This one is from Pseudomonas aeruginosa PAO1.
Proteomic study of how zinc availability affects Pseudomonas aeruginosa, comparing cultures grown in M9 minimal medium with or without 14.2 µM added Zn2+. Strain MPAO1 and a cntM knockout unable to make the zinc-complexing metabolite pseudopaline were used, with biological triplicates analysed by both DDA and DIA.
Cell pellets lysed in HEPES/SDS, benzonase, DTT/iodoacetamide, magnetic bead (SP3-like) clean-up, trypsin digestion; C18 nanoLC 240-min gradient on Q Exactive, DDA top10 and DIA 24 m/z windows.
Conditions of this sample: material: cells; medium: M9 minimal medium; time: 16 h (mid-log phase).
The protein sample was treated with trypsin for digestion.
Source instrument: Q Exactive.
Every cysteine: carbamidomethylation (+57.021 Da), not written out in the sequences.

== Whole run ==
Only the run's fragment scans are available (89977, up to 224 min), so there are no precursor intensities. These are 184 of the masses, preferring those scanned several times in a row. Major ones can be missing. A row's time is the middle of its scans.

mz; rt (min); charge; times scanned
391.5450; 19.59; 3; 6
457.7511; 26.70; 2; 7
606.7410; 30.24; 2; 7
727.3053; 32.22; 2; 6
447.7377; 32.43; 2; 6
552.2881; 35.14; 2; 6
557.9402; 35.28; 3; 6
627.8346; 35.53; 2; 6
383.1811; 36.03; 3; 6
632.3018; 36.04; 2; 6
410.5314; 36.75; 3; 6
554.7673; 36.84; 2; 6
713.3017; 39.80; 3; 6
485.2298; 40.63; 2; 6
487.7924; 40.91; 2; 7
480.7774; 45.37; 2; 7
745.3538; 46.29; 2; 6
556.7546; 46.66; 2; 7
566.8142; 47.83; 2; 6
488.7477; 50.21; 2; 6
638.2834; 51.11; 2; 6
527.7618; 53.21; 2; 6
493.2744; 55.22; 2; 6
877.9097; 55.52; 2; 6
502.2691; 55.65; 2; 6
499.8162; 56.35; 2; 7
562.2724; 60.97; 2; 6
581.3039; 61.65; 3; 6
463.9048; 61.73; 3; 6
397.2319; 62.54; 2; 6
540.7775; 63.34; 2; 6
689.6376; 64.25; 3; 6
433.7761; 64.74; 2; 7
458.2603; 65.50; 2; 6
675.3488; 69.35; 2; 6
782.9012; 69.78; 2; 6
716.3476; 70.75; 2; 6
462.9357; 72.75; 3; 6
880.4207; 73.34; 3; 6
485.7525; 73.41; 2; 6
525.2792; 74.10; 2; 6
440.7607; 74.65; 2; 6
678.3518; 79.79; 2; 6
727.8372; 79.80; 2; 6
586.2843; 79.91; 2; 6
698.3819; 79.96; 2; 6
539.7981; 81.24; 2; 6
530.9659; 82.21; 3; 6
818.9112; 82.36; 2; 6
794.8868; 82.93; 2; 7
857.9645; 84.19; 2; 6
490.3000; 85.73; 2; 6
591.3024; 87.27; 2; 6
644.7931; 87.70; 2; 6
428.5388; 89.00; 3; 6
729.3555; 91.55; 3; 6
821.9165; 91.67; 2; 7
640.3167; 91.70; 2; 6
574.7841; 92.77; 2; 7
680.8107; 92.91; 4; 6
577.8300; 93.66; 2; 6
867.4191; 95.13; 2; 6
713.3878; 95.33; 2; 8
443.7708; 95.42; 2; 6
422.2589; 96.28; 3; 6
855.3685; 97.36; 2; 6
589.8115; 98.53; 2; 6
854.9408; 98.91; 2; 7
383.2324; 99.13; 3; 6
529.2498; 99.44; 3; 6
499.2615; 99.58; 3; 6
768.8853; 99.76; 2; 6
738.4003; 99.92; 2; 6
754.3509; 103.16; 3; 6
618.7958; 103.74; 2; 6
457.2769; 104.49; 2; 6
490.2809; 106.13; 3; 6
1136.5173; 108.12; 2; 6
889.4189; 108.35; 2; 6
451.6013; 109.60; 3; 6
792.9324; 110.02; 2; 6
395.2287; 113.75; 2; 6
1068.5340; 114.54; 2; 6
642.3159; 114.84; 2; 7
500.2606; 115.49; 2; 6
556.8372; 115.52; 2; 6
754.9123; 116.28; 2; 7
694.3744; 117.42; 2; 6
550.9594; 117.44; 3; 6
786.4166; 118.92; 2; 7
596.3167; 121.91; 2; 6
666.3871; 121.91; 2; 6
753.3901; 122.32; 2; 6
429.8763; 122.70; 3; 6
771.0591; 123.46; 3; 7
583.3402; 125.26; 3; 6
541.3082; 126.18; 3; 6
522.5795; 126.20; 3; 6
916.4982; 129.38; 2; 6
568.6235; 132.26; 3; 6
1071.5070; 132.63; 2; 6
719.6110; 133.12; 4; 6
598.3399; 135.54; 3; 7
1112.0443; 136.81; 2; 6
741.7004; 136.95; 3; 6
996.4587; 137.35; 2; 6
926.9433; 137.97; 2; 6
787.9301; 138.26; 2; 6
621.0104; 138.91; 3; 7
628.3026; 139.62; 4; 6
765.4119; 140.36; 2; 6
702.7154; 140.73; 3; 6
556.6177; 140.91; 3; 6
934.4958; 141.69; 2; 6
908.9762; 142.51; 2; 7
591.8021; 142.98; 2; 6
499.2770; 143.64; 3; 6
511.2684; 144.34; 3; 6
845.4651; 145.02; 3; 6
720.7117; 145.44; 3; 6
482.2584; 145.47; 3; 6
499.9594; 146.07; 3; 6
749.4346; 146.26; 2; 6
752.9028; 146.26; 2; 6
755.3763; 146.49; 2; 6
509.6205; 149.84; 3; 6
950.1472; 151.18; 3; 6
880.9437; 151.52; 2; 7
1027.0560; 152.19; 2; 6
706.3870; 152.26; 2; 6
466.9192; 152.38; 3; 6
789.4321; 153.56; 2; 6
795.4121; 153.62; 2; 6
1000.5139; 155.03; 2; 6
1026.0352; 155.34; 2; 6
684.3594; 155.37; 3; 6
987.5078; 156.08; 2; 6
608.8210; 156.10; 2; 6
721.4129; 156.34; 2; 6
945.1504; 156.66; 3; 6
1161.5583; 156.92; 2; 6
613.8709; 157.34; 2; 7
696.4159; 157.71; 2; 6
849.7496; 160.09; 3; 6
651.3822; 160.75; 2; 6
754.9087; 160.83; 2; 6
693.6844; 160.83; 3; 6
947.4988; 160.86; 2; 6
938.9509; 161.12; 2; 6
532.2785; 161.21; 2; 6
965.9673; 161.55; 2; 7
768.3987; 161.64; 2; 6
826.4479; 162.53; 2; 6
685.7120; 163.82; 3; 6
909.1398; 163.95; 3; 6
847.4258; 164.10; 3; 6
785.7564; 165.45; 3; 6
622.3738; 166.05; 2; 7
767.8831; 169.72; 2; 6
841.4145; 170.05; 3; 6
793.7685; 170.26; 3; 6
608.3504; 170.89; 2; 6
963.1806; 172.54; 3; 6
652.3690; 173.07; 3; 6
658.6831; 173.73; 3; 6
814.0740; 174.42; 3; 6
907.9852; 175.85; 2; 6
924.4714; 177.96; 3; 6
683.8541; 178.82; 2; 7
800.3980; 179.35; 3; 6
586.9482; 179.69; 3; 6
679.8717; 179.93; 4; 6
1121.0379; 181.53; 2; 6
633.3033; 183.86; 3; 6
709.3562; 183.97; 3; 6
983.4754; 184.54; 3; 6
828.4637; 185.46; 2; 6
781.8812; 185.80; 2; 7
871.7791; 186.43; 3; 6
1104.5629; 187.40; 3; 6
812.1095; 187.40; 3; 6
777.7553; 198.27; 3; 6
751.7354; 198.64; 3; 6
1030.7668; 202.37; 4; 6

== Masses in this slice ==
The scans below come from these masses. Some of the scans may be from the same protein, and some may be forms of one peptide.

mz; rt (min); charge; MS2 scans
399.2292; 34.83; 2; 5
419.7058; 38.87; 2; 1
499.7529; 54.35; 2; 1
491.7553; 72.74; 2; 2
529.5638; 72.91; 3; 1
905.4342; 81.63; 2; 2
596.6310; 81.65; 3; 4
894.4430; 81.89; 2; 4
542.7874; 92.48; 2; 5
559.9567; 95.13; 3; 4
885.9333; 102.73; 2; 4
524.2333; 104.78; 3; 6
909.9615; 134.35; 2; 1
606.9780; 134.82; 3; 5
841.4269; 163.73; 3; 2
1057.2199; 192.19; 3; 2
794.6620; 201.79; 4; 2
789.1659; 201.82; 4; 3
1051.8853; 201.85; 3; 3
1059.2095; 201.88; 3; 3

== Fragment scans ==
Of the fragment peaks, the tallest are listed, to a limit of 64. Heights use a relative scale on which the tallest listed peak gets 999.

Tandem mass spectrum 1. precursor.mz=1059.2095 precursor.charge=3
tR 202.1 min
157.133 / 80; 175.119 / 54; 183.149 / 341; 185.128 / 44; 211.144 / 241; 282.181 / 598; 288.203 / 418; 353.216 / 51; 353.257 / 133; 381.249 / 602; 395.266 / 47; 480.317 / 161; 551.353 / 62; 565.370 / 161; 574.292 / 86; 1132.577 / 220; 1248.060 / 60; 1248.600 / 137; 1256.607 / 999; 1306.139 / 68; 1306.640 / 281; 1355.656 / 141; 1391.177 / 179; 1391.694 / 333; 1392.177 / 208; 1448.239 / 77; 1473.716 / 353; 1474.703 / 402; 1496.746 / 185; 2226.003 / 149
Identified fragments: 175.119 [y(1)], 288.203 [y(2)], 574.292 [y(5)], 1132.577 [y(10)], 1256.607 [y(23)(2+)], 1306.139 [y(24)(2+)], 1355.656 [y(25)(2+)], 1391.177 [y(26)(2+)], 185.128 [b(2)], 282.181 [b(3)], 395.266 [b(4)], 565.370 [b(6)], 157.133 [a(2)], 183.149 [internal-IP-CO], 211.144 [internal-IP], 381.249 [internal-PIAV], 480.317 [internal-PIAVV]
Leading candidate: AIPIAVVPFGFQGGNVLPEDMSNIIGNDLR and a sodium ion in place of a proton (+21.982 Da), position not fixed by the fragments
Conf.: 40%
Lower-ranked matches: something unlisted [60%]

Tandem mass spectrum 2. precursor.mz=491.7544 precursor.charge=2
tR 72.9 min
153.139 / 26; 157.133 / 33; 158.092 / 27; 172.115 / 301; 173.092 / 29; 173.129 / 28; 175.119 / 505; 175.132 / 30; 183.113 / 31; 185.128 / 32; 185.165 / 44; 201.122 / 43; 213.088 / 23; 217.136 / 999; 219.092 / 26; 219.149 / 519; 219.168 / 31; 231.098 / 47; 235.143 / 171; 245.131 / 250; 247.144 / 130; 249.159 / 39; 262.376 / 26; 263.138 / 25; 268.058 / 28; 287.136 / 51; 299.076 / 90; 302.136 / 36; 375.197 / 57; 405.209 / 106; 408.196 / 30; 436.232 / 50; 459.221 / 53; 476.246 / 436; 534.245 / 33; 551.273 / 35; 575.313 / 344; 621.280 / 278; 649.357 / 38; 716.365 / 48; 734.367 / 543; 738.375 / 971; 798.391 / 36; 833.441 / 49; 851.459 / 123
Identified fragments: 175.119 [y(1)], 375.197 [y(3)], 476.246 [y(4)], 575.313 [y(5)], 738.375 [y(6)], 851.459 [y(7)], 245.131 [b(2)], 408.196 [b(3)], 158.092 [y(1)-NH3], 287.136 [y(2)-NH3], 459.221 [y(4)-NH3], 217.136 [a(2)], 173.092 [internal-TA], 173.129 [internal-VT-CO], 183.113 [internal-VT-H2O], 201.122 [internal-VT], 235.143 [internal-YV-CO], 263.138 [internal-YV], 302.136 [internal-TAE]
Leading candidate: MLYVTAER
Conf.: 99%
Lower-ranked matches: none in contention

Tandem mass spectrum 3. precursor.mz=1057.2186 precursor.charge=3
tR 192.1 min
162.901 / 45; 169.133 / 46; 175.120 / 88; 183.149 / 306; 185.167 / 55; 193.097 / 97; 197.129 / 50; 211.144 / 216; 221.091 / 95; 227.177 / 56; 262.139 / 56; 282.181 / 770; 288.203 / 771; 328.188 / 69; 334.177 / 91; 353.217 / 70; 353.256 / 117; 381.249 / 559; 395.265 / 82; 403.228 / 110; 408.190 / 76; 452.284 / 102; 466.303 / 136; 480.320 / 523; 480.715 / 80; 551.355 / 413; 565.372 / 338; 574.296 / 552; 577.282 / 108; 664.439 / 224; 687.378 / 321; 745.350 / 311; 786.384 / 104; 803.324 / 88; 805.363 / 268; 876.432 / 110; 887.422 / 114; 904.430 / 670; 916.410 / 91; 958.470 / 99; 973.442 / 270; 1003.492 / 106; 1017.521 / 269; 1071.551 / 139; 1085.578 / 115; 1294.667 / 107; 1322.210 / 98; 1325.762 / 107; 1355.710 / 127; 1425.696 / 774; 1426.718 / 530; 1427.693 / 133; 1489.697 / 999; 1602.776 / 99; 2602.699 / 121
Identified fragments: 175.120 [y(1)], 288.203 [y(2)], 403.228 [y(3)], 574.296 [y(5)], 687.378 [y(6)], 1489.697 [y(13)], 745.350 [y(13)(2+)], 1602.776 [y(14)], 282.181 [b(3)], 395.265 [b(4)], 466.303 [b(5)], 565.372 [b(6)], 664.439 [b(7)], 1425.696 [y(13)-CH4SO], 381.249 [internal-PIAV], 480.320 [internal-PIAVV]
Leading candidate: AIPIAVVPFGFQGGNVLPEDM(+15.99)SNIIGNDLR
Conf.: 90%
Lower-ranked matches: none in contention

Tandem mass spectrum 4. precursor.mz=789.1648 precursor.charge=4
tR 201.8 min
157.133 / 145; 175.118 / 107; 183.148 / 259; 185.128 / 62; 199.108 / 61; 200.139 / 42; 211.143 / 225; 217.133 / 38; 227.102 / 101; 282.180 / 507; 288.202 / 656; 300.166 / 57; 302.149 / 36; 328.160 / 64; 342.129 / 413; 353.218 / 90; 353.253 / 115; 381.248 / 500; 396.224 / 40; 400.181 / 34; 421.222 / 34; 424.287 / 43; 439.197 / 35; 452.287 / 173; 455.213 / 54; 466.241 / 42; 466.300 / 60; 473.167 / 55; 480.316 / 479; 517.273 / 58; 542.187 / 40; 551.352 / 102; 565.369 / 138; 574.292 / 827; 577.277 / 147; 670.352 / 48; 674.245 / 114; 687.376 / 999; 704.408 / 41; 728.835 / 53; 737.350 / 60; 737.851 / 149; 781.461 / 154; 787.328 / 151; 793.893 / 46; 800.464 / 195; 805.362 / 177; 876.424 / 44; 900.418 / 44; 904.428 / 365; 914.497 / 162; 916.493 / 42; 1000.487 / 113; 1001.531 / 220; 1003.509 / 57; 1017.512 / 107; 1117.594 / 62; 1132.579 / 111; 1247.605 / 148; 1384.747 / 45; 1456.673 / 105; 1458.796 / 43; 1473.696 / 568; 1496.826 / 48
Against scan 3, this peptide measures about 16.00 Da lighter. Recurring here: that scan's b(3), b(5), b(6), y(1), y(2), y(5) and y(6). Moved by the same mass, divided by the ion's charge: scan 3's y(13) to 1473.696, y(13)(2+) to 737.350.
Identified fragments: 175.118 [y(1)], 288.202 [y(2)], 517.273 [y(4)], 574.292 [y(5)], 687.376 [y(6)], 800.464 [y(7)], 914.497 [y(8)], 1001.531 [y(9)], 1132.579 [y(10)], 1247.605 [y(11)], 1473.696 [y(13)], 737.350 [y(13)(2+)], 793.893 [y(14)(2+)], 185.128 [b(2)], 282.180 [b(3)], 466.300 [b(5)], 565.369 [b(6)], 670.352 [y(6)-NH3], 1456.673 [y(13)-NH3], 728.835 [y(13)-NH3(2+)], 157.133 [a(2)], 183.148 [internal-IP-CO], 199.108 [internal-PE-CO], 211.143 [internal-IP], 227.102 [internal-PE], 302.149 [internal-PFG], 328.160 [internal-GGNV], 342.129 [internal-PED], 381.248 [internal-PIAV], 400.181 [internal-IGND], 455.213 [internal-LPED], 473.167 [internal-PEDM], 480.316 [internal-PIAVV], 577.277 [internal-PFGFQ], 674.245 [internal-PEDMSN]
Leading candidate: AIPIAVVPFGFQGGNVLPEDMSNIIGNDLR
Conf.: 99%
Lower-ranked matches: none in contention

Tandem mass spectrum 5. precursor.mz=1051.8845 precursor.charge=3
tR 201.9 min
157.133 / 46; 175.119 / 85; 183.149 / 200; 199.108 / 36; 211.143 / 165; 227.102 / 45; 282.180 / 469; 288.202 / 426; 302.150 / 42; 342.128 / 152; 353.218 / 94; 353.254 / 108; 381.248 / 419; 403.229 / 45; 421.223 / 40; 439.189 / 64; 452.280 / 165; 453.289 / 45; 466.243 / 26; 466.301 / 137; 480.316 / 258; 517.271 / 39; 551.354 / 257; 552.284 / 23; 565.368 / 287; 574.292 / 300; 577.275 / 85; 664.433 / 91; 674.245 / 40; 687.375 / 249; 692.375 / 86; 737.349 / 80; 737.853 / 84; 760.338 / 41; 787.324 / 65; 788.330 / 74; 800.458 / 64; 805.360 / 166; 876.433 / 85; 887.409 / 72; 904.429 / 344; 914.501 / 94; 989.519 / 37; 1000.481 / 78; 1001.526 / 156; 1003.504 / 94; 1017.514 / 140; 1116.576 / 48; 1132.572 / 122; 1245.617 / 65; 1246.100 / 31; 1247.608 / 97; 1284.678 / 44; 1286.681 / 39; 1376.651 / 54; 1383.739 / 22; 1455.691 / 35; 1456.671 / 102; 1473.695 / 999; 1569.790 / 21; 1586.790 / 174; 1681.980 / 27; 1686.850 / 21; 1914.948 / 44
Same neutral mass as scan 4, in a different charge state and at about the same time. The peaks in common include that scan's y(6), y(7), y(8), y(9), y(10), y(11), y(13) and y(13)(2+).
Identified fragments: 175.119 [y(1)], 288.202 [y(2)], 403.229 [y(3)], 517.271 [y(4)], 574.292 [y(5)], 687.375 [y(6)], 800.458 [y(7)], 914.501 [y(8)], 1001.526 [y(9)], 1132.572 [y(10)], 1247.608 [y(11)], 1376.651 [y(12)], 1473.695 [y(13)], 737.349 [y(13)(2+)], 1586.790 [y(14)], 282.180 [b(3)], 466.301 [b(5)], 565.368 [b(6)], 664.433 [b(7)], 1455.691 [y(13)-H2O], 1456.671 [y(13)-NH3], 157.133 [a(2)], 183.149 [internal-IP-CO], 199.108 [internal-PE-CO], 211.143 [internal-IP], 227.102 [internal-PE], 302.150 [internal-PFG], 342.128 [internal-PED], 381.248 [internal-PIAV], 480.316 [internal-PIAVV], 577.275 [internal-PFGFQ], 674.245 [internal-PEDMSN], 737.853 [y(13)(2+) 13C]
Leading candidate: AIPIAVVPFGFQGGNVLPEDMSNIIGNDLR
Conf.: 99%
Lower-ranked matches: none in contention

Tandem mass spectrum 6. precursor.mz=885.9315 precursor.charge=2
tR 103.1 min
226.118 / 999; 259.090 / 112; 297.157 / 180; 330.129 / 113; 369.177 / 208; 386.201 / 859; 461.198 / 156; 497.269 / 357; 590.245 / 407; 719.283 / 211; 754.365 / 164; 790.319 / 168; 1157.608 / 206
Identified fragments: 386.201 [y(4)], 754.365 [y(8)], 461.198 [b(4)], 590.245 [b(5)], 719.283 [b(6)], 790.319 [b(7)], 369.177 [y(4)-NH3], 226.118 [internal-PQ], 259.090 [internal-EE], 330.129 [internal-EEA]
Leading candidate: (-17.03)-QVSYEEAVKPAEAPQAA
Conf.: 90%
Lower-ranked matches: none in contention

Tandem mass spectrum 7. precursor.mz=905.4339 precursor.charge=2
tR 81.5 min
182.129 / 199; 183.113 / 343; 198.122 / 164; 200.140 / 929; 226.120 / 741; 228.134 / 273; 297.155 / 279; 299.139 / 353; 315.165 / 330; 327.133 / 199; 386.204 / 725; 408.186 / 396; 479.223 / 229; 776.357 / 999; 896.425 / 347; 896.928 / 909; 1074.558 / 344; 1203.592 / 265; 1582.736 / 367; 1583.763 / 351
Identified fragments: 386.204 [y(4)], 776.357 [y(8)], 1074.558 [y(11)], 1203.592 [y(12)], 1582.736 [y(15)], 228.134 [b(2)], 315.165 [b(3)], 297.155 [b(3)-H2O], 200.140 [a(2)], 896.425 [precursor-H2O(2+)], 896.928 [precursor-NH3(2+)], 198.122 [internal-PQ-CO], 226.120 [internal-PQ]
Leading candidate: QVSYEEAVKPAEAPQAA with a sodium ion in place of a proton (+21.982 Da); the site is not settled
Conf.: 40%
Lower-ranked matches: something unlisted [60%]

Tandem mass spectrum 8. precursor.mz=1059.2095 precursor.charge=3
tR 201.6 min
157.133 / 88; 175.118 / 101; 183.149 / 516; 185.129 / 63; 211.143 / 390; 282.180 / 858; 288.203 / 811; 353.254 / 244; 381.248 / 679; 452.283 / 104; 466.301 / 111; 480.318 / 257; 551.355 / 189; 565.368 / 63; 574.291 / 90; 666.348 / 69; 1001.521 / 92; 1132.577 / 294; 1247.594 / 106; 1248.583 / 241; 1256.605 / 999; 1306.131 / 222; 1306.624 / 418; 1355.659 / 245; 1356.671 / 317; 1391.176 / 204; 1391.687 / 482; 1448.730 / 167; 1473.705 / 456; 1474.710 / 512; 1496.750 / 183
Identified fragments: 175.118 [y(1)], 288.203 [y(2)], 574.291 [y(5)], 1001.521 [y(9)], 1132.577 [y(10)], 1247.594 [y(11)], 1256.605 [y(23)(2+)], 1306.131 [y(24)(2+)], 1355.659 [y(25)(2+)], 1391.176 [y(26)(2+)], 185.129 [b(2)], 282.180 [b(3)], 466.301 [b(5)], 565.368 [b(6)], 157.133 [a(2)], 183.149 [internal-IP-CO], 211.143 [internal-IP], 381.248 [internal-PIAV], 480.318 [internal-PIAVV], 1306.624 [y(24)(2+) 13C], 1391.687 [y(26)(2+) 13C]
Leading candidate: AIPIAVVPFGFQGGNVLPEDMSNIIGNDLR plus a sodium ion in place of a proton (+21.982 Da), site not determined
Conf.: 40%
Lower-ranked matches: something unlisted [60%]

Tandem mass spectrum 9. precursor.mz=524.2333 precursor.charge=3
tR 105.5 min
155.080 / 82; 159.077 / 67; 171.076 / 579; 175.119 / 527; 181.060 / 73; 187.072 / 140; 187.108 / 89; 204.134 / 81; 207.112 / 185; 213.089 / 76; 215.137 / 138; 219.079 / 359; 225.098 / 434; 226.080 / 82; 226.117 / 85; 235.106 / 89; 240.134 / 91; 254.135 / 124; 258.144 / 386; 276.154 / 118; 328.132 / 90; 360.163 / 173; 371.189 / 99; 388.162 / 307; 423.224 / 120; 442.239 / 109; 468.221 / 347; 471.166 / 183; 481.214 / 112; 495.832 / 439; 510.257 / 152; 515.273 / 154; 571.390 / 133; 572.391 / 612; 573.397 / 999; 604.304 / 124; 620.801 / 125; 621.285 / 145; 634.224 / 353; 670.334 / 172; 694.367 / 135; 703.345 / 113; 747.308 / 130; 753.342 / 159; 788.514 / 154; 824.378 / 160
Identified fragments: 276.154 [y(2)], 423.224 [y(3)], 510.257 [y(4)], 753.342 [y(6)], 824.378 [y(7)], 471.166 [b(4)], 634.224 [b(5)], 747.308 [b(6)], 258.144 [y(2)-H2O], 621.285 [y(5)-NH3], 219.079 [a(2)], 388.162 [internal-SHY]
Leading candidate: DMSHYIADQSFEK
Conf.: 99%
Lower-ranked matches: none in contention

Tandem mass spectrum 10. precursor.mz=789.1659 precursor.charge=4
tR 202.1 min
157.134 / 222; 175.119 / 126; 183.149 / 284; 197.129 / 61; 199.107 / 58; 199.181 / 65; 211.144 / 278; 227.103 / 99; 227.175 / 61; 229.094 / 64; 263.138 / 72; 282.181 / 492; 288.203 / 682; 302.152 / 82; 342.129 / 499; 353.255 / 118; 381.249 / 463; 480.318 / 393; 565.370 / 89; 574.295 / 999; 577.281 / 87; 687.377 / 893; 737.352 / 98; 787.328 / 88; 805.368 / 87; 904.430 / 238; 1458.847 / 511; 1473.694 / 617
Same neutral mass as scan 5, in a different charge state and at about the same time. The peaks in common include scan 5's b(3), b(6), y(1), y(2), y(5), y(6), y(13) and y(13)(2+).
Identified fragments: 175.119 [y(1)], 288.203 [y(2)], 574.295 [y(5)], 687.377 [y(6)], 1473.694 [y(13)], 737.352 [y(13)(2+)], 282.181 [b(3)], 565.370 [b(6)], 157.134 [a(2)], 183.149 [internal-IP-CO], 197.129 [internal-VP], 199.107 [internal-PE-CO], 199.181 [internal-II-CO], 211.144 [internal-IP], 227.103 [internal-PE], 227.175 [internal-II], 229.094 [internal-GGN], 302.152 [internal-PFG], 342.129 [internal-PED], 381.249 [internal-PIAV], 480.318 [internal-PIAVV]
Leading candidate: AIPIAVVPFGFQGGNVLPEDMSNIIGNDLR
Conf.: 60%
Lower-ranked matches: something unlisted [40%]

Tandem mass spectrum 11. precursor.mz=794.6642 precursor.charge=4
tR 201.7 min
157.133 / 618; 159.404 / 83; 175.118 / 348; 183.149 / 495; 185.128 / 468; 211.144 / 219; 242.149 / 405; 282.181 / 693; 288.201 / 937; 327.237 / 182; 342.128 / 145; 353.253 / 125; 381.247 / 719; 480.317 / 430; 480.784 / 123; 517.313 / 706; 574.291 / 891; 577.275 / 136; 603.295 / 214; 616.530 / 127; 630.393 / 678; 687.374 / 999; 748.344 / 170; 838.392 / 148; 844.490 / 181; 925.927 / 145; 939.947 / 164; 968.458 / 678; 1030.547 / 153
Identified fragments: 175.118 [y(1)], 288.201 [y(2)], 574.291 [y(5)], 687.374 [y(6)], 748.344 [y(13)(2+)], 939.947 [y(17)(2+)], 968.458 [y(18)(2+)], 185.128 [b(2)], 282.181 [b(3)], 157.133 [a(2)], 183.149 [internal-IP-CO], 211.144 [internal-IP], 381.247 [internal-PIAV], 480.317 [internal-PIAVV], 577.275 [internal-PFGFQ]
Leading candidate: AIPIAVVPFGFQGGNVLPEDMSNIIGNDLR + a sodium ion in place of a proton (+21.982 Da) (site open)
Conf.: 40%
Lower-ranked matches: something unlisted [60%]

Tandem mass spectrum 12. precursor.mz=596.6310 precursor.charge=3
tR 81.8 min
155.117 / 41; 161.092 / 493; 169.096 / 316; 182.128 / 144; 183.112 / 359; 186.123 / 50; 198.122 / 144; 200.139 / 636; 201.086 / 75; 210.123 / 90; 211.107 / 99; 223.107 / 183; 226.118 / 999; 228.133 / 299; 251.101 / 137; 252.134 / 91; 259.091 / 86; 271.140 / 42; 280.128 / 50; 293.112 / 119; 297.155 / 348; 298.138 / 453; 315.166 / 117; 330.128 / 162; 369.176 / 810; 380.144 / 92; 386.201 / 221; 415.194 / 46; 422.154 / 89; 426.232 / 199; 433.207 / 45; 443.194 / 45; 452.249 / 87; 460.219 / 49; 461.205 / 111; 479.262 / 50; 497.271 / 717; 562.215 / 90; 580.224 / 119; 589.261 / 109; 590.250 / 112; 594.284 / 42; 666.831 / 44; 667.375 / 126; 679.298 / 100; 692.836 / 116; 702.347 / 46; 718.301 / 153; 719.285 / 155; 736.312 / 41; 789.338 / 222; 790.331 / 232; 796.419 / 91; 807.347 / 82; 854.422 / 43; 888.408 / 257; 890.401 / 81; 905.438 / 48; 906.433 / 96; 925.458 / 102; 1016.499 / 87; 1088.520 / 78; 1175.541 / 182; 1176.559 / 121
Compared with scan 6, the neutral mass is about 17.02 Da heavier. Recurring here: scan 6's y(4). Moved by the same mass: that scan's b(6) to 736.312, b(7) to 807.347.
Identified fragments: 161.092 [y(2)], 386.201 [y(4)], 228.133 [b(2)], 315.166 [b(3)], 736.312 [b(6)], 807.347 [b(7)], 271.140 [y(3)-H2O], 369.176 [y(4)-NH3], 210.123 [b(2)-H2O], 211.107 [b(2)-NH3], 297.155 [b(3)-H2O], 298.138 [b(3)-NH3], 460.219 [b(4)-H2O], 461.205 [b(4)-NH3], 589.261 [b(5)-H2O], 718.301 [b(6)-H2O], 719.285 [b(6)-NH3], 789.338 [b(7)-H2O], 888.408 [b(8)-H2O], 1016.499 [b(9)-H2O], 692.836 [b(13)-H2O(2+)], 200.139 [a(2)], 169.096 [internal-PA], 198.122 [internal-PQ-CO], 201.086 [internal-EA], 223.107 [internal-SY-CO], 226.118 [internal-PQ], 251.101 [internal-SY], 259.091 [internal-EE], 293.112 [internal-YE], 330.128 [internal-EEA], 380.144 [internal-SYE], 422.154 [internal-YEE], 426.232 [internal-KPAE], 594.284 [internal-PAEAPQ]
Leading candidate: QVSYEEAVKPAEAPQAA
Conf.: 90%
Lower-ranked matches: none in contention

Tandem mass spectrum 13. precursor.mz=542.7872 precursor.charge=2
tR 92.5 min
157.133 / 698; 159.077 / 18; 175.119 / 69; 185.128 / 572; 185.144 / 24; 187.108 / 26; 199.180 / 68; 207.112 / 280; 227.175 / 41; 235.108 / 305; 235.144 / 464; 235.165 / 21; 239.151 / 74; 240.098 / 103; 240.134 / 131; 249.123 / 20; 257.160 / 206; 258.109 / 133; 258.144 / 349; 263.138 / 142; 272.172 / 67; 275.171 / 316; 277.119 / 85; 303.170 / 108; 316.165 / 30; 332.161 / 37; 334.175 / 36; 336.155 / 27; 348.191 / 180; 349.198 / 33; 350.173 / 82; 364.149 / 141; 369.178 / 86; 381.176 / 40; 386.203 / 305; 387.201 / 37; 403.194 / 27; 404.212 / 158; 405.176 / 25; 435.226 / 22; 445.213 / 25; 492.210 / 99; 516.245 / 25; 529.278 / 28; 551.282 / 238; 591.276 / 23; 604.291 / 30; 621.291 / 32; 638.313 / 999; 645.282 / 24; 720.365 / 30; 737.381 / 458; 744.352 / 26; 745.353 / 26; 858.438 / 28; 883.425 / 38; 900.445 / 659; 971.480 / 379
Identified fragments: 275.171 [y(2)], 404.212 [y(3)], 551.282 [y(4)], 638.313 [y(5)], 737.381 [y(6)], 900.445 [y(7)], 971.480 [y(8)], 185.128 [b(2)], 348.191 [b(3)], 257.160 [y(2)-H2O], 258.144 [y(2)-NH3], 386.203 [y(3)-H2O], 621.291 [y(5)-NH3], 883.425 [y(7)-NH3], 157.133 [a(2)], 187.108 [internal-VS], 207.112 [internal-AY-CO], 235.108 [internal-AY], 235.144 [internal-YV-CO], 240.098 [internal-EQ-H2O], 249.123 [internal-FE-CO], 258.109 [internal-EQ], 263.138 [internal-YV], 277.119 [internal-FE], 332.161 [internal-YVS-H2O], 334.175 [internal-AYV], 350.173 [internal-YVS], 364.149 [internal-SFE], 405.176 [internal-FEQ], 492.210 [internal-SFEQ]
Leading candidate: IAYVSFEQK
Conf.: 99%
Lower-ranked matches: none in contention

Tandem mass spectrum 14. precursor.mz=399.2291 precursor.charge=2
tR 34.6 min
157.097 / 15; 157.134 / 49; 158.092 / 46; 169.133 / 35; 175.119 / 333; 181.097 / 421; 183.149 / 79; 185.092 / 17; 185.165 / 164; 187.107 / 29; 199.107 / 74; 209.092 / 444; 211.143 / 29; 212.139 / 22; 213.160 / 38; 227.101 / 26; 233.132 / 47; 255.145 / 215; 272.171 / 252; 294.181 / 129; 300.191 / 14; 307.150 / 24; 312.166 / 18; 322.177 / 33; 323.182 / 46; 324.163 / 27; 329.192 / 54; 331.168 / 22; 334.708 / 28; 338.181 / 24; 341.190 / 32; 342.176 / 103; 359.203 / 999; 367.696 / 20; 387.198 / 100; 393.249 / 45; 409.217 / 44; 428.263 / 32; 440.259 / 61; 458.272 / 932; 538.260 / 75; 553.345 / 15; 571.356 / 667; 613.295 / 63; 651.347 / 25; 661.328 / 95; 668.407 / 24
Identified fragments: 175.119 [y(1)], 272.171 [y(2)], 359.203 [y(3)], 458.272 [y(4)], 571.356 [y(5)], 668.407 [y(6)], 334.708 [y(6)(2+)], 227.101 [b(2)], 158.092 [y(1)-NH3], 255.145 [y(2)-NH3], 341.190 [y(3)-H2O], 342.176 [y(3)-NH3], 440.259 [y(4)-H2O], 553.345 [y(5)-H2O], 209.092 [b(2)-H2O], 322.177 [b(3)-H2O], 199.107 [a(2)], 157.097 [internal-SP-CO], 183.149 [internal-PI-CO], 185.092 [internal-SP], 185.165 [internal-IV-CO], 187.107 [internal-VS], 211.143 [internal-PI], 213.160 [internal-IV], 300.191 [internal-IVS]
Leading candidate: EPIVSPR
Conf.: 99%
Lower-ranked matches: none in contention

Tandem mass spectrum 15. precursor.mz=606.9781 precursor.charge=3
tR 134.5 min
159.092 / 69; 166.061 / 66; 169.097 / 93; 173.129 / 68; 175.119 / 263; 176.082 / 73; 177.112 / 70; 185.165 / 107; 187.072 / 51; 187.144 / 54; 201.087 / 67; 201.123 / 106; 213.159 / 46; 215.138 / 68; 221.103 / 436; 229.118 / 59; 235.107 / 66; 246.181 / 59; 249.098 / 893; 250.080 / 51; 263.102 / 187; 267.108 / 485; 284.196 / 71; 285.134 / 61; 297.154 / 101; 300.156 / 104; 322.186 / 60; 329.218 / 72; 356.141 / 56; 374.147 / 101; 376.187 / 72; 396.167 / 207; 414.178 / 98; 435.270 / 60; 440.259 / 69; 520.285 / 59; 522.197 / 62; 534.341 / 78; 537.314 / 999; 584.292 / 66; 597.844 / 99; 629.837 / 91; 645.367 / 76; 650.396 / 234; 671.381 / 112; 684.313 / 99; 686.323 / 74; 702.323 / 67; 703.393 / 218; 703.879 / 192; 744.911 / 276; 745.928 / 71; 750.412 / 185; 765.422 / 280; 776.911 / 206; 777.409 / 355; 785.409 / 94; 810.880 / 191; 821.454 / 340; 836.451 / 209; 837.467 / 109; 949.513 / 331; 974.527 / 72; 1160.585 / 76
Identified fragments: 175.119 [y(1)], 322.186 [y(2)], 435.270 [y(3)], 534.341 [y(4)], 750.412 [y(6)], 821.454 [y(7)], 949.513 [y(8)], 374.147 [b(3)], 702.323 [b(6)], 645.367 [y(5)-H2O], 356.141 [b(3)-H2O], 684.313 [b(6)-H2O]
Leading candidate: QNMISQPAQASEVIFR
Conf.: 99%
Lower-ranked matches: none in contention

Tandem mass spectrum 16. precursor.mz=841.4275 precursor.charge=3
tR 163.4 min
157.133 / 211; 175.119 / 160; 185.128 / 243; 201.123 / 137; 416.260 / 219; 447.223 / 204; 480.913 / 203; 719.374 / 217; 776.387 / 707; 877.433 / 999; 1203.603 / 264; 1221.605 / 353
Identified fragments: 175.119 [y(1)], 416.260 [y(3)], 719.374 [y(6)], 776.387 [y(7)], 877.433 [y(8)], 1221.605 [y(12)], 185.128 [b(2)], 447.223 [b(4)], 1203.603 [y(12)-H2O], 157.133 [a(2)], 201.123 [internal-VT]
Leading candidate: ALFDVGTEQQVLTGSVTGSTDQLR
Conf.: 90%
Lower-ranked matches: none in contention

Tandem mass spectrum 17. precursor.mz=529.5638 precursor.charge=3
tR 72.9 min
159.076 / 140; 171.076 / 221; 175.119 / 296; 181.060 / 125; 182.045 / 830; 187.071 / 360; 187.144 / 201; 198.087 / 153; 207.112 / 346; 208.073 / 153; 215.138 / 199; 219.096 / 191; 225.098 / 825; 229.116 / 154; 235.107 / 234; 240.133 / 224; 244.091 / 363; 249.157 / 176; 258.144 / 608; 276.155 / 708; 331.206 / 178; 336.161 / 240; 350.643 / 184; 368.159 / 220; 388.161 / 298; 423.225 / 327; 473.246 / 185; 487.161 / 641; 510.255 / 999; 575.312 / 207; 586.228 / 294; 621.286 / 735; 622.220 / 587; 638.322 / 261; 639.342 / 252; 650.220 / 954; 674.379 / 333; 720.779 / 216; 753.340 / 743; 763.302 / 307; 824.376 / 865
Against scan 9, this peptide measures about 15.99 Da heavier. Recurring here: scan 9's y(2), y(3), y(4), y(6) and y(7). Shifted by that mass: scan 9's b(4) to 487.161, b(5) to 650.220, b(6) to 763.302.
Identified fragments: 276.155 [y(2)], 423.225 [y(3)], 510.255 [y(4)], 638.322 [y(5)], 753.340 [y(6)], 824.376 [y(7)], 487.161 [b(4)], 650.220 [b(5)], 763.302 [b(6)], 720.779 [b(12)(2+)], 258.144 [y(2)-H2O], 621.286 [y(5)-NH3], 586.228 [b(5)-CH4SO], 159.076 [internal-AD-CO], 187.071 [internal-AD], 207.112 [internal-SF-CO], 225.098 [internal-SH], 235.107 [internal-SF], 244.091 [internal-DQ], 388.161 [internal-SHY]
Leading candidate: DM(+15.99)SHYIADQSFEK
Conf.: 99%
Lower-ranked matches: none in contention

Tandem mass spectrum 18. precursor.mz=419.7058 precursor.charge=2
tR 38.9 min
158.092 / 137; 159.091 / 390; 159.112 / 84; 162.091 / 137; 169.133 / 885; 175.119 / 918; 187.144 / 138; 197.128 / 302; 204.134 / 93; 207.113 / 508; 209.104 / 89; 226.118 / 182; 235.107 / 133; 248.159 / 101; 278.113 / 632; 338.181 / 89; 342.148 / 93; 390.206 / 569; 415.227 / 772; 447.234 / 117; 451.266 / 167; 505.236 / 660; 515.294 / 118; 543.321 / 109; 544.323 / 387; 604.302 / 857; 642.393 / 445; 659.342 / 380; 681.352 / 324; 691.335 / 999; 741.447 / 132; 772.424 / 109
Identified fragments: 175.119 [y(1)], 390.206 [y(3)], 505.236 [y(4)], 604.302 [y(5)], 691.335 [y(6)], 235.107 [b(2)], 158.092 [y(1)-NH3], 207.113 [a(2)]
Leading candidate: FSVDNTR
Conf.: 99%
Lower-ranked matches: none in contention

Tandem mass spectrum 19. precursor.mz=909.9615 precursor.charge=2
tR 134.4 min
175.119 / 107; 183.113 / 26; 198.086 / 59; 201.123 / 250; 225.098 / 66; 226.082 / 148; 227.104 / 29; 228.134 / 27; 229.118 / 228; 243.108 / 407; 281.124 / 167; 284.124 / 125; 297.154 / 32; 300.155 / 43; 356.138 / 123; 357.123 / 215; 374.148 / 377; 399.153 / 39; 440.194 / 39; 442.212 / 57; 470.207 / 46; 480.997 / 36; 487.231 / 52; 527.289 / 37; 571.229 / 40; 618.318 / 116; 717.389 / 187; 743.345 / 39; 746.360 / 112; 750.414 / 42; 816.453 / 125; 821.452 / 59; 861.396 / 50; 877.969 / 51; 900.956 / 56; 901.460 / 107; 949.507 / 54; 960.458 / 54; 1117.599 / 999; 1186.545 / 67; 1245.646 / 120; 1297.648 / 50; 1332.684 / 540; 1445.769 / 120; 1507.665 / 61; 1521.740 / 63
The same neutral mass as scan 15, in a different charge state and at about the same time. The peaks in common include scan 15's b(3), y(1), y(6), y(7) and y(8).
Identified fragments: 175.119 [y(1)], 750.414 [y(6)], 821.452 [y(7)], 949.507 [y(8)], 1117.599 [y(10)], 1245.646 [y(11)], 1332.684 [y(12)], 1445.769 [y(13)], 243.108 [b(2)], 374.148 [b(3)], 487.231 [b(4)], 225.098 [b(2)-H2O], 226.082 [b(2)-NH3], 356.138 [b(3)-H2O], 357.123 [b(3)-NH3], 470.207 [b(4)-NH3], 900.956 [precursor-H2O(2+)], 183.113 [internal-IS-H2O], 201.123 [internal-IS], 297.154 [internal-QPA], 901.460 [precursor-H2O(2+) 13C]
Leading candidate: QNMISQPAQASEVIFR
Conf.: 99%
Lower-ranked matches: none in contention
Probable second peptide in the scan: DLAPDAPVTTQVSTDSNAEVVENSLR/3 at m/z 910.11, with 229.118 [b(2)], 300.155 [b(3)], 618.318 [y(5)], 717.389 [y(6)], 816.453 [y(7)]

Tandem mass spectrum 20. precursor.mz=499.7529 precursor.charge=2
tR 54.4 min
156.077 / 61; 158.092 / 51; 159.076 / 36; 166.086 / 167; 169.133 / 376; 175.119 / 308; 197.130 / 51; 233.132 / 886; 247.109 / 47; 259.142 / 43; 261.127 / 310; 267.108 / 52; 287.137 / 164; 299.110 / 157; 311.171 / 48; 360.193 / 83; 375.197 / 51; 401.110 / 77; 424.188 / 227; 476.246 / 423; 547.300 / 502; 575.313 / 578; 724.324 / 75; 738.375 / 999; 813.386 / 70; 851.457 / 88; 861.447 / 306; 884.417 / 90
Relative to scan 2, the neutral mass is about 16.00 Da heavier. Shared peaks include scan 2's y(1), y(3), y(4), y(5), y(6) and y(7). Moved by the same mass: that scan's b(2) to 261.127, b(3) to 424.188.
Identified fragments: 175.119 [y(1)], 375.197 [y(3)], 476.246 [y(4)], 575.313 [y(5)], 738.375 [y(6)], 851.457 [y(7)], 261.127 [b(2)], 424.188 [b(3)], 158.092 [y(1)-NH3], 287.137 [y(2)-NH3], 197.130 [b(2)-CH4SO], 360.193 [b(3)-CH4SO], 233.132 [a(2)]
Leading candidate: M(+15.99)LYVTAER
Conf.: 99%
Lower-ranked matches: none in contention

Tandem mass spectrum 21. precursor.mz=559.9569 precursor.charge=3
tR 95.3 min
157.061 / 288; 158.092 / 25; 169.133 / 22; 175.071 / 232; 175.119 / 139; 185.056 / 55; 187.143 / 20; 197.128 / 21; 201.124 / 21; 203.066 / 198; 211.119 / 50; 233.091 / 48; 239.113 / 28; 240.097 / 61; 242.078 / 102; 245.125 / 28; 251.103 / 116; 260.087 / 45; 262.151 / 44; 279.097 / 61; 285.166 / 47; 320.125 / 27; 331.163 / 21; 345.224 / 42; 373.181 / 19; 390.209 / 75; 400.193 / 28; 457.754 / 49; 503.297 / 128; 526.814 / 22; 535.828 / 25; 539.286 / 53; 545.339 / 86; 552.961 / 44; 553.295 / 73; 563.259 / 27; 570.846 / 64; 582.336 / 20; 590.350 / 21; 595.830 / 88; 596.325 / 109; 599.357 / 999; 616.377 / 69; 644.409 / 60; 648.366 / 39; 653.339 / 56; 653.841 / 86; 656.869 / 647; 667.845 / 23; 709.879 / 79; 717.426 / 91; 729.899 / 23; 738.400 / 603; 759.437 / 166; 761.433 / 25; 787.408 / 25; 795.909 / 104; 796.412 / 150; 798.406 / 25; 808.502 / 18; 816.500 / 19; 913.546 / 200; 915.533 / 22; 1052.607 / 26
Identified fragments: 175.119 [y(1)], 262.151 [y(2)], 390.209 [y(3)], 503.297 [y(4)], 616.377 [y(5)], 717.426 [y(6)], 816.500 [y(7)], 913.546 [y(8)], 570.846 [y(10)(2+)], 599.357 [y(11)(2+)], 656.869 [y(12)(2+)], 738.400 [y(13)(2+)], 795.909 [y(14)(2+)], 203.066 [b(2)], 158.092 [y(1)-NH3], 245.125 [y(2)-NH3], 373.181 [y(3)-NH3], 526.814 [y(9)-NH3(2+)], 590.350 [y(11)-H2O(2+)], 787.408 [y(14)-NH3(2+)], 185.056 [b(2)-H2O], 175.071 [a(2)], 169.133 [internal-PV-CO], 197.128 [internal-PV], 201.124 [internal-VT], 251.103 [internal-DY-CO], 279.097 [internal-DY], 285.166 [internal-GAR], 400.193 [internal-DGAR], 796.412 [y(14)(2+) 13C]
Leading candidate: SDYDGARPVTLLQSR
Conf.: 99%
Lower-ranked matches: none in contention

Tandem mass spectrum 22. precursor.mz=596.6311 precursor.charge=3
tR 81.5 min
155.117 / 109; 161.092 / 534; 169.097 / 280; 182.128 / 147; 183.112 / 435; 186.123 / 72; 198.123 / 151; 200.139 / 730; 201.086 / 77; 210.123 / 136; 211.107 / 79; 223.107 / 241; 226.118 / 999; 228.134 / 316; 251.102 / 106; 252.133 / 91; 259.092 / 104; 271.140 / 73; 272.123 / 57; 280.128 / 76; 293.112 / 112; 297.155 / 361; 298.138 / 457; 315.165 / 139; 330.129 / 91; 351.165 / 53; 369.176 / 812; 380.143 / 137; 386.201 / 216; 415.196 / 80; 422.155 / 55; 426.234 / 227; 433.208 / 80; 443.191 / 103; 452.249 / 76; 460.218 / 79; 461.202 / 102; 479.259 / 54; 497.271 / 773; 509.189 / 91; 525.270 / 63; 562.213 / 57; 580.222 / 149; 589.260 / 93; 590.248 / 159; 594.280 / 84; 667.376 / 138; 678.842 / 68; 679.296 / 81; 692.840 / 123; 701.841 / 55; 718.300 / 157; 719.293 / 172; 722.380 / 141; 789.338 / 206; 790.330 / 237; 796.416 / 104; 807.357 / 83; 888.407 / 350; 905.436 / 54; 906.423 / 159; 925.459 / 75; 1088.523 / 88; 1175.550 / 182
The same precursor as scan 12 and at about the same time. Shared peaks include that scan's b(2), b(3), b(7), y(2) and y(4).
Identified fragments: 161.092 [y(2)], 386.201 [y(4)], 228.134 [b(2)], 315.165 [b(3)], 807.357 [b(7)], 906.423 [b(8)], 701.841 [b(13)(2+)], 271.140 [y(3)-H2O], 272.123 [y(3)-NH3], 369.176 [y(4)-NH3], 210.123 [b(2)-H2O], 211.107 [b(2)-NH3], 297.155 [b(3)-H2O], 298.138 [b(3)-NH3], 460.218 [b(4)-H2O], 461.202 [b(4)-NH3], 589.260 [b(5)-H2O], 590.248 [b(5)-NH3], 718.300 [b(6)-H2O], 719.293 [b(6)-NH3], 789.338 [b(7)-H2O], 790.330 [b(7)-NH3], 888.407 [b(8)-H2O], 692.840 [b(13)-H2O(2+)], 200.139 [a(2)], 169.097 [internal-PA], 198.123 [internal-PQ-CO], 201.086 [internal-EA], 223.107 [internal-SY-CO], 226.118 [internal-PQ], 251.102 [internal-SY], 259.092 [internal-EE], 293.112 [internal-YE], 330.129 [internal-EEA], 380.143 [internal-SYE], 422.155 [internal-YEE], 426.234 [internal-KPAE], 509.189 [internal-SYEE]
Leading candidate: QVSYEEAVKPAEAPQAA
Conf.: 90%
Lower-ranked matches: none in contention

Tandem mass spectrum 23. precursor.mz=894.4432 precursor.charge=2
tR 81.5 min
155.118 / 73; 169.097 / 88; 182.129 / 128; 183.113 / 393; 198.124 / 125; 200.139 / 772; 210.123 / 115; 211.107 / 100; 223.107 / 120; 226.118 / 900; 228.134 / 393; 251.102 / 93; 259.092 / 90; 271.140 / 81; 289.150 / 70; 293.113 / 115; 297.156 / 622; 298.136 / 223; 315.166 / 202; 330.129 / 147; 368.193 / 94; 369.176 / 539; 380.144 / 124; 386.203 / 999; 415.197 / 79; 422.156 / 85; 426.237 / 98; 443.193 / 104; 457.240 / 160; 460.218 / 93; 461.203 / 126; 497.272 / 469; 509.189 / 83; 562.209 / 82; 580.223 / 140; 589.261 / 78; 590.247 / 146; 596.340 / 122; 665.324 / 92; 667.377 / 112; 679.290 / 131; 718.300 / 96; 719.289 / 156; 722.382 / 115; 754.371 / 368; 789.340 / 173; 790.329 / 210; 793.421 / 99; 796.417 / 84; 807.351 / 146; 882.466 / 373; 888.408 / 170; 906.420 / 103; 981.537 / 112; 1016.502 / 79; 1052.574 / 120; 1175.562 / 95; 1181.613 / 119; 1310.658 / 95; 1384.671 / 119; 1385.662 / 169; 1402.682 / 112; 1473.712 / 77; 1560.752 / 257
The same neutral mass as scan 22, at another charge and at about the same time. Recurring here: scan 22's b(2), b(3), b(7), b(8) and y(4).
Identified fragments: 289.150 [y(3)], 386.203 [y(4)], 457.240 [y(5)], 754.371 [y(8)], 882.466 [y(9)], 981.537 [y(10)], 1052.574 [y(11)], 1181.613 [y(12)], 1310.658 [y(13)], 1473.712 [y(14)], 1560.752 [y(15)], 228.134 [b(2)], 315.166 [b(3)], 807.351 [b(7)], 906.420 [b(8)], 1402.682 [b(13)], 271.140 [y(3)-H2O], 368.193 [y(4)-H2O], 369.176 [y(4)-NH3], 210.123 [b(2)-H2O], 211.107 [b(2)-NH3], 297.156 [b(3)-H2O], 298.136 [b(3)-NH3], 460.218 [b(4)-H2O], 461.203 [b(4)-NH3], 589.261 [b(5)-H2O], 590.247 [b(5)-NH3], 718.300 [b(6)-H2O], 719.289 [b(6)-NH3], 789.340 [b(7)-H2O], 790.329 [b(7)-NH3], 888.408 [b(8)-H2O], 1016.502 [b(9)-H2O], 1384.671 [b(13)-H2O], 1385.662 [b(13)-NH3], 200.139 [a(2)], 169.097 [internal-PA], 198.124 [internal-PQ-CO], 223.107 [internal-SY-CO], 226.118 [internal-PQ], 251.102 [internal-SY], 259.092 [internal-EE], 293.113 [internal-YE], 330.129 [internal-EEA], 380.144 [internal-SYE], 422.156 [internal-YEE], 426.237 [internal-KPAE], 509.189 [internal-SYEE]
Leading candidate: QVSYEEAVKPAEAPQAA
Conf.: 99%
Lower-ranked matches: none in contention

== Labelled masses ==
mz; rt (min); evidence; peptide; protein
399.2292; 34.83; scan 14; EPIVSPR; tolB
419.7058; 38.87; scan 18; FSVDNTR; tolB
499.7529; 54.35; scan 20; M(+15.99)LYVTAER; tolB
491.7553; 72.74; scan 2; MLYVTAER; tolB
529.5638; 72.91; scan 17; DM(+15.99)SHYIADQSFEK; tolB
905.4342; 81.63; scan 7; QVSYEEAVKPAEAPQAA + a sodium ion in place of a proton (+21.982 Da) (site open) (only a guess); tig, if the peptide is right
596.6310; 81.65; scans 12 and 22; QVSYEEAVKPAEAPQAA; tig
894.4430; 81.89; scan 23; QVSYEEAVKPAEAPQAA; tig
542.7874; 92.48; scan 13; IAYVSFEQK; tolB
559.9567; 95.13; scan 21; SDYDGARPVTLLQSR; tolB
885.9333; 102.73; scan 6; (-17.03)-QVSYEEAVKPAEAPQAA; tig
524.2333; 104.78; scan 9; DMSHYIADQSFEK; tolB
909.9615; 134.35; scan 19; QNMISQPAQASEVIFR; tolB
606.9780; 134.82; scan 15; QNMISQPAQASEVIFR; tolB
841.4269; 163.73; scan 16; ALFDVGTEQQVLTGSVTGSTDQLR; tolB
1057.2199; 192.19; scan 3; AIPIAVVPFGFQGGNVLPEDM(+15.99)SNIIGNDLR; tolB
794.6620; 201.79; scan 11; AIPIAVVPFGFQGGNVLPEDMSNIIGNDLR, carrying a sodium ion in place of a proton (+21.982 Da) at an undetermined site (only a guess); tolB, if the peptide is right
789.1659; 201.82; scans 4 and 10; AIPIAVVPFGFQGGNVLPEDMSNIIGNDLR; tolB
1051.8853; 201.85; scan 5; AIPIAVVPFGFQGGNVLPEDMSNIIGNDLR; tolB
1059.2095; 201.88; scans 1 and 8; AIPIAVVPFGFQGGNVLPEDMSNIIGNDLR + a sodium ion in place of a proton (+21.982 Da) (site open) (only a guess); tolB, if the peptide is right

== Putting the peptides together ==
- Scans 2, 3, 4, 5, 9, 13, 14, 15, 16, 17, 18, 19, 20 and 21: 9 peptides of Tol-Pal system protein TolB (tolB, P50601). These scans cover residues 34-63, 74-89, 116-152, 164-178, 184-205 and 213-221 of its 432 residues. Scans 1, 8, 10 and 11 may belong here too.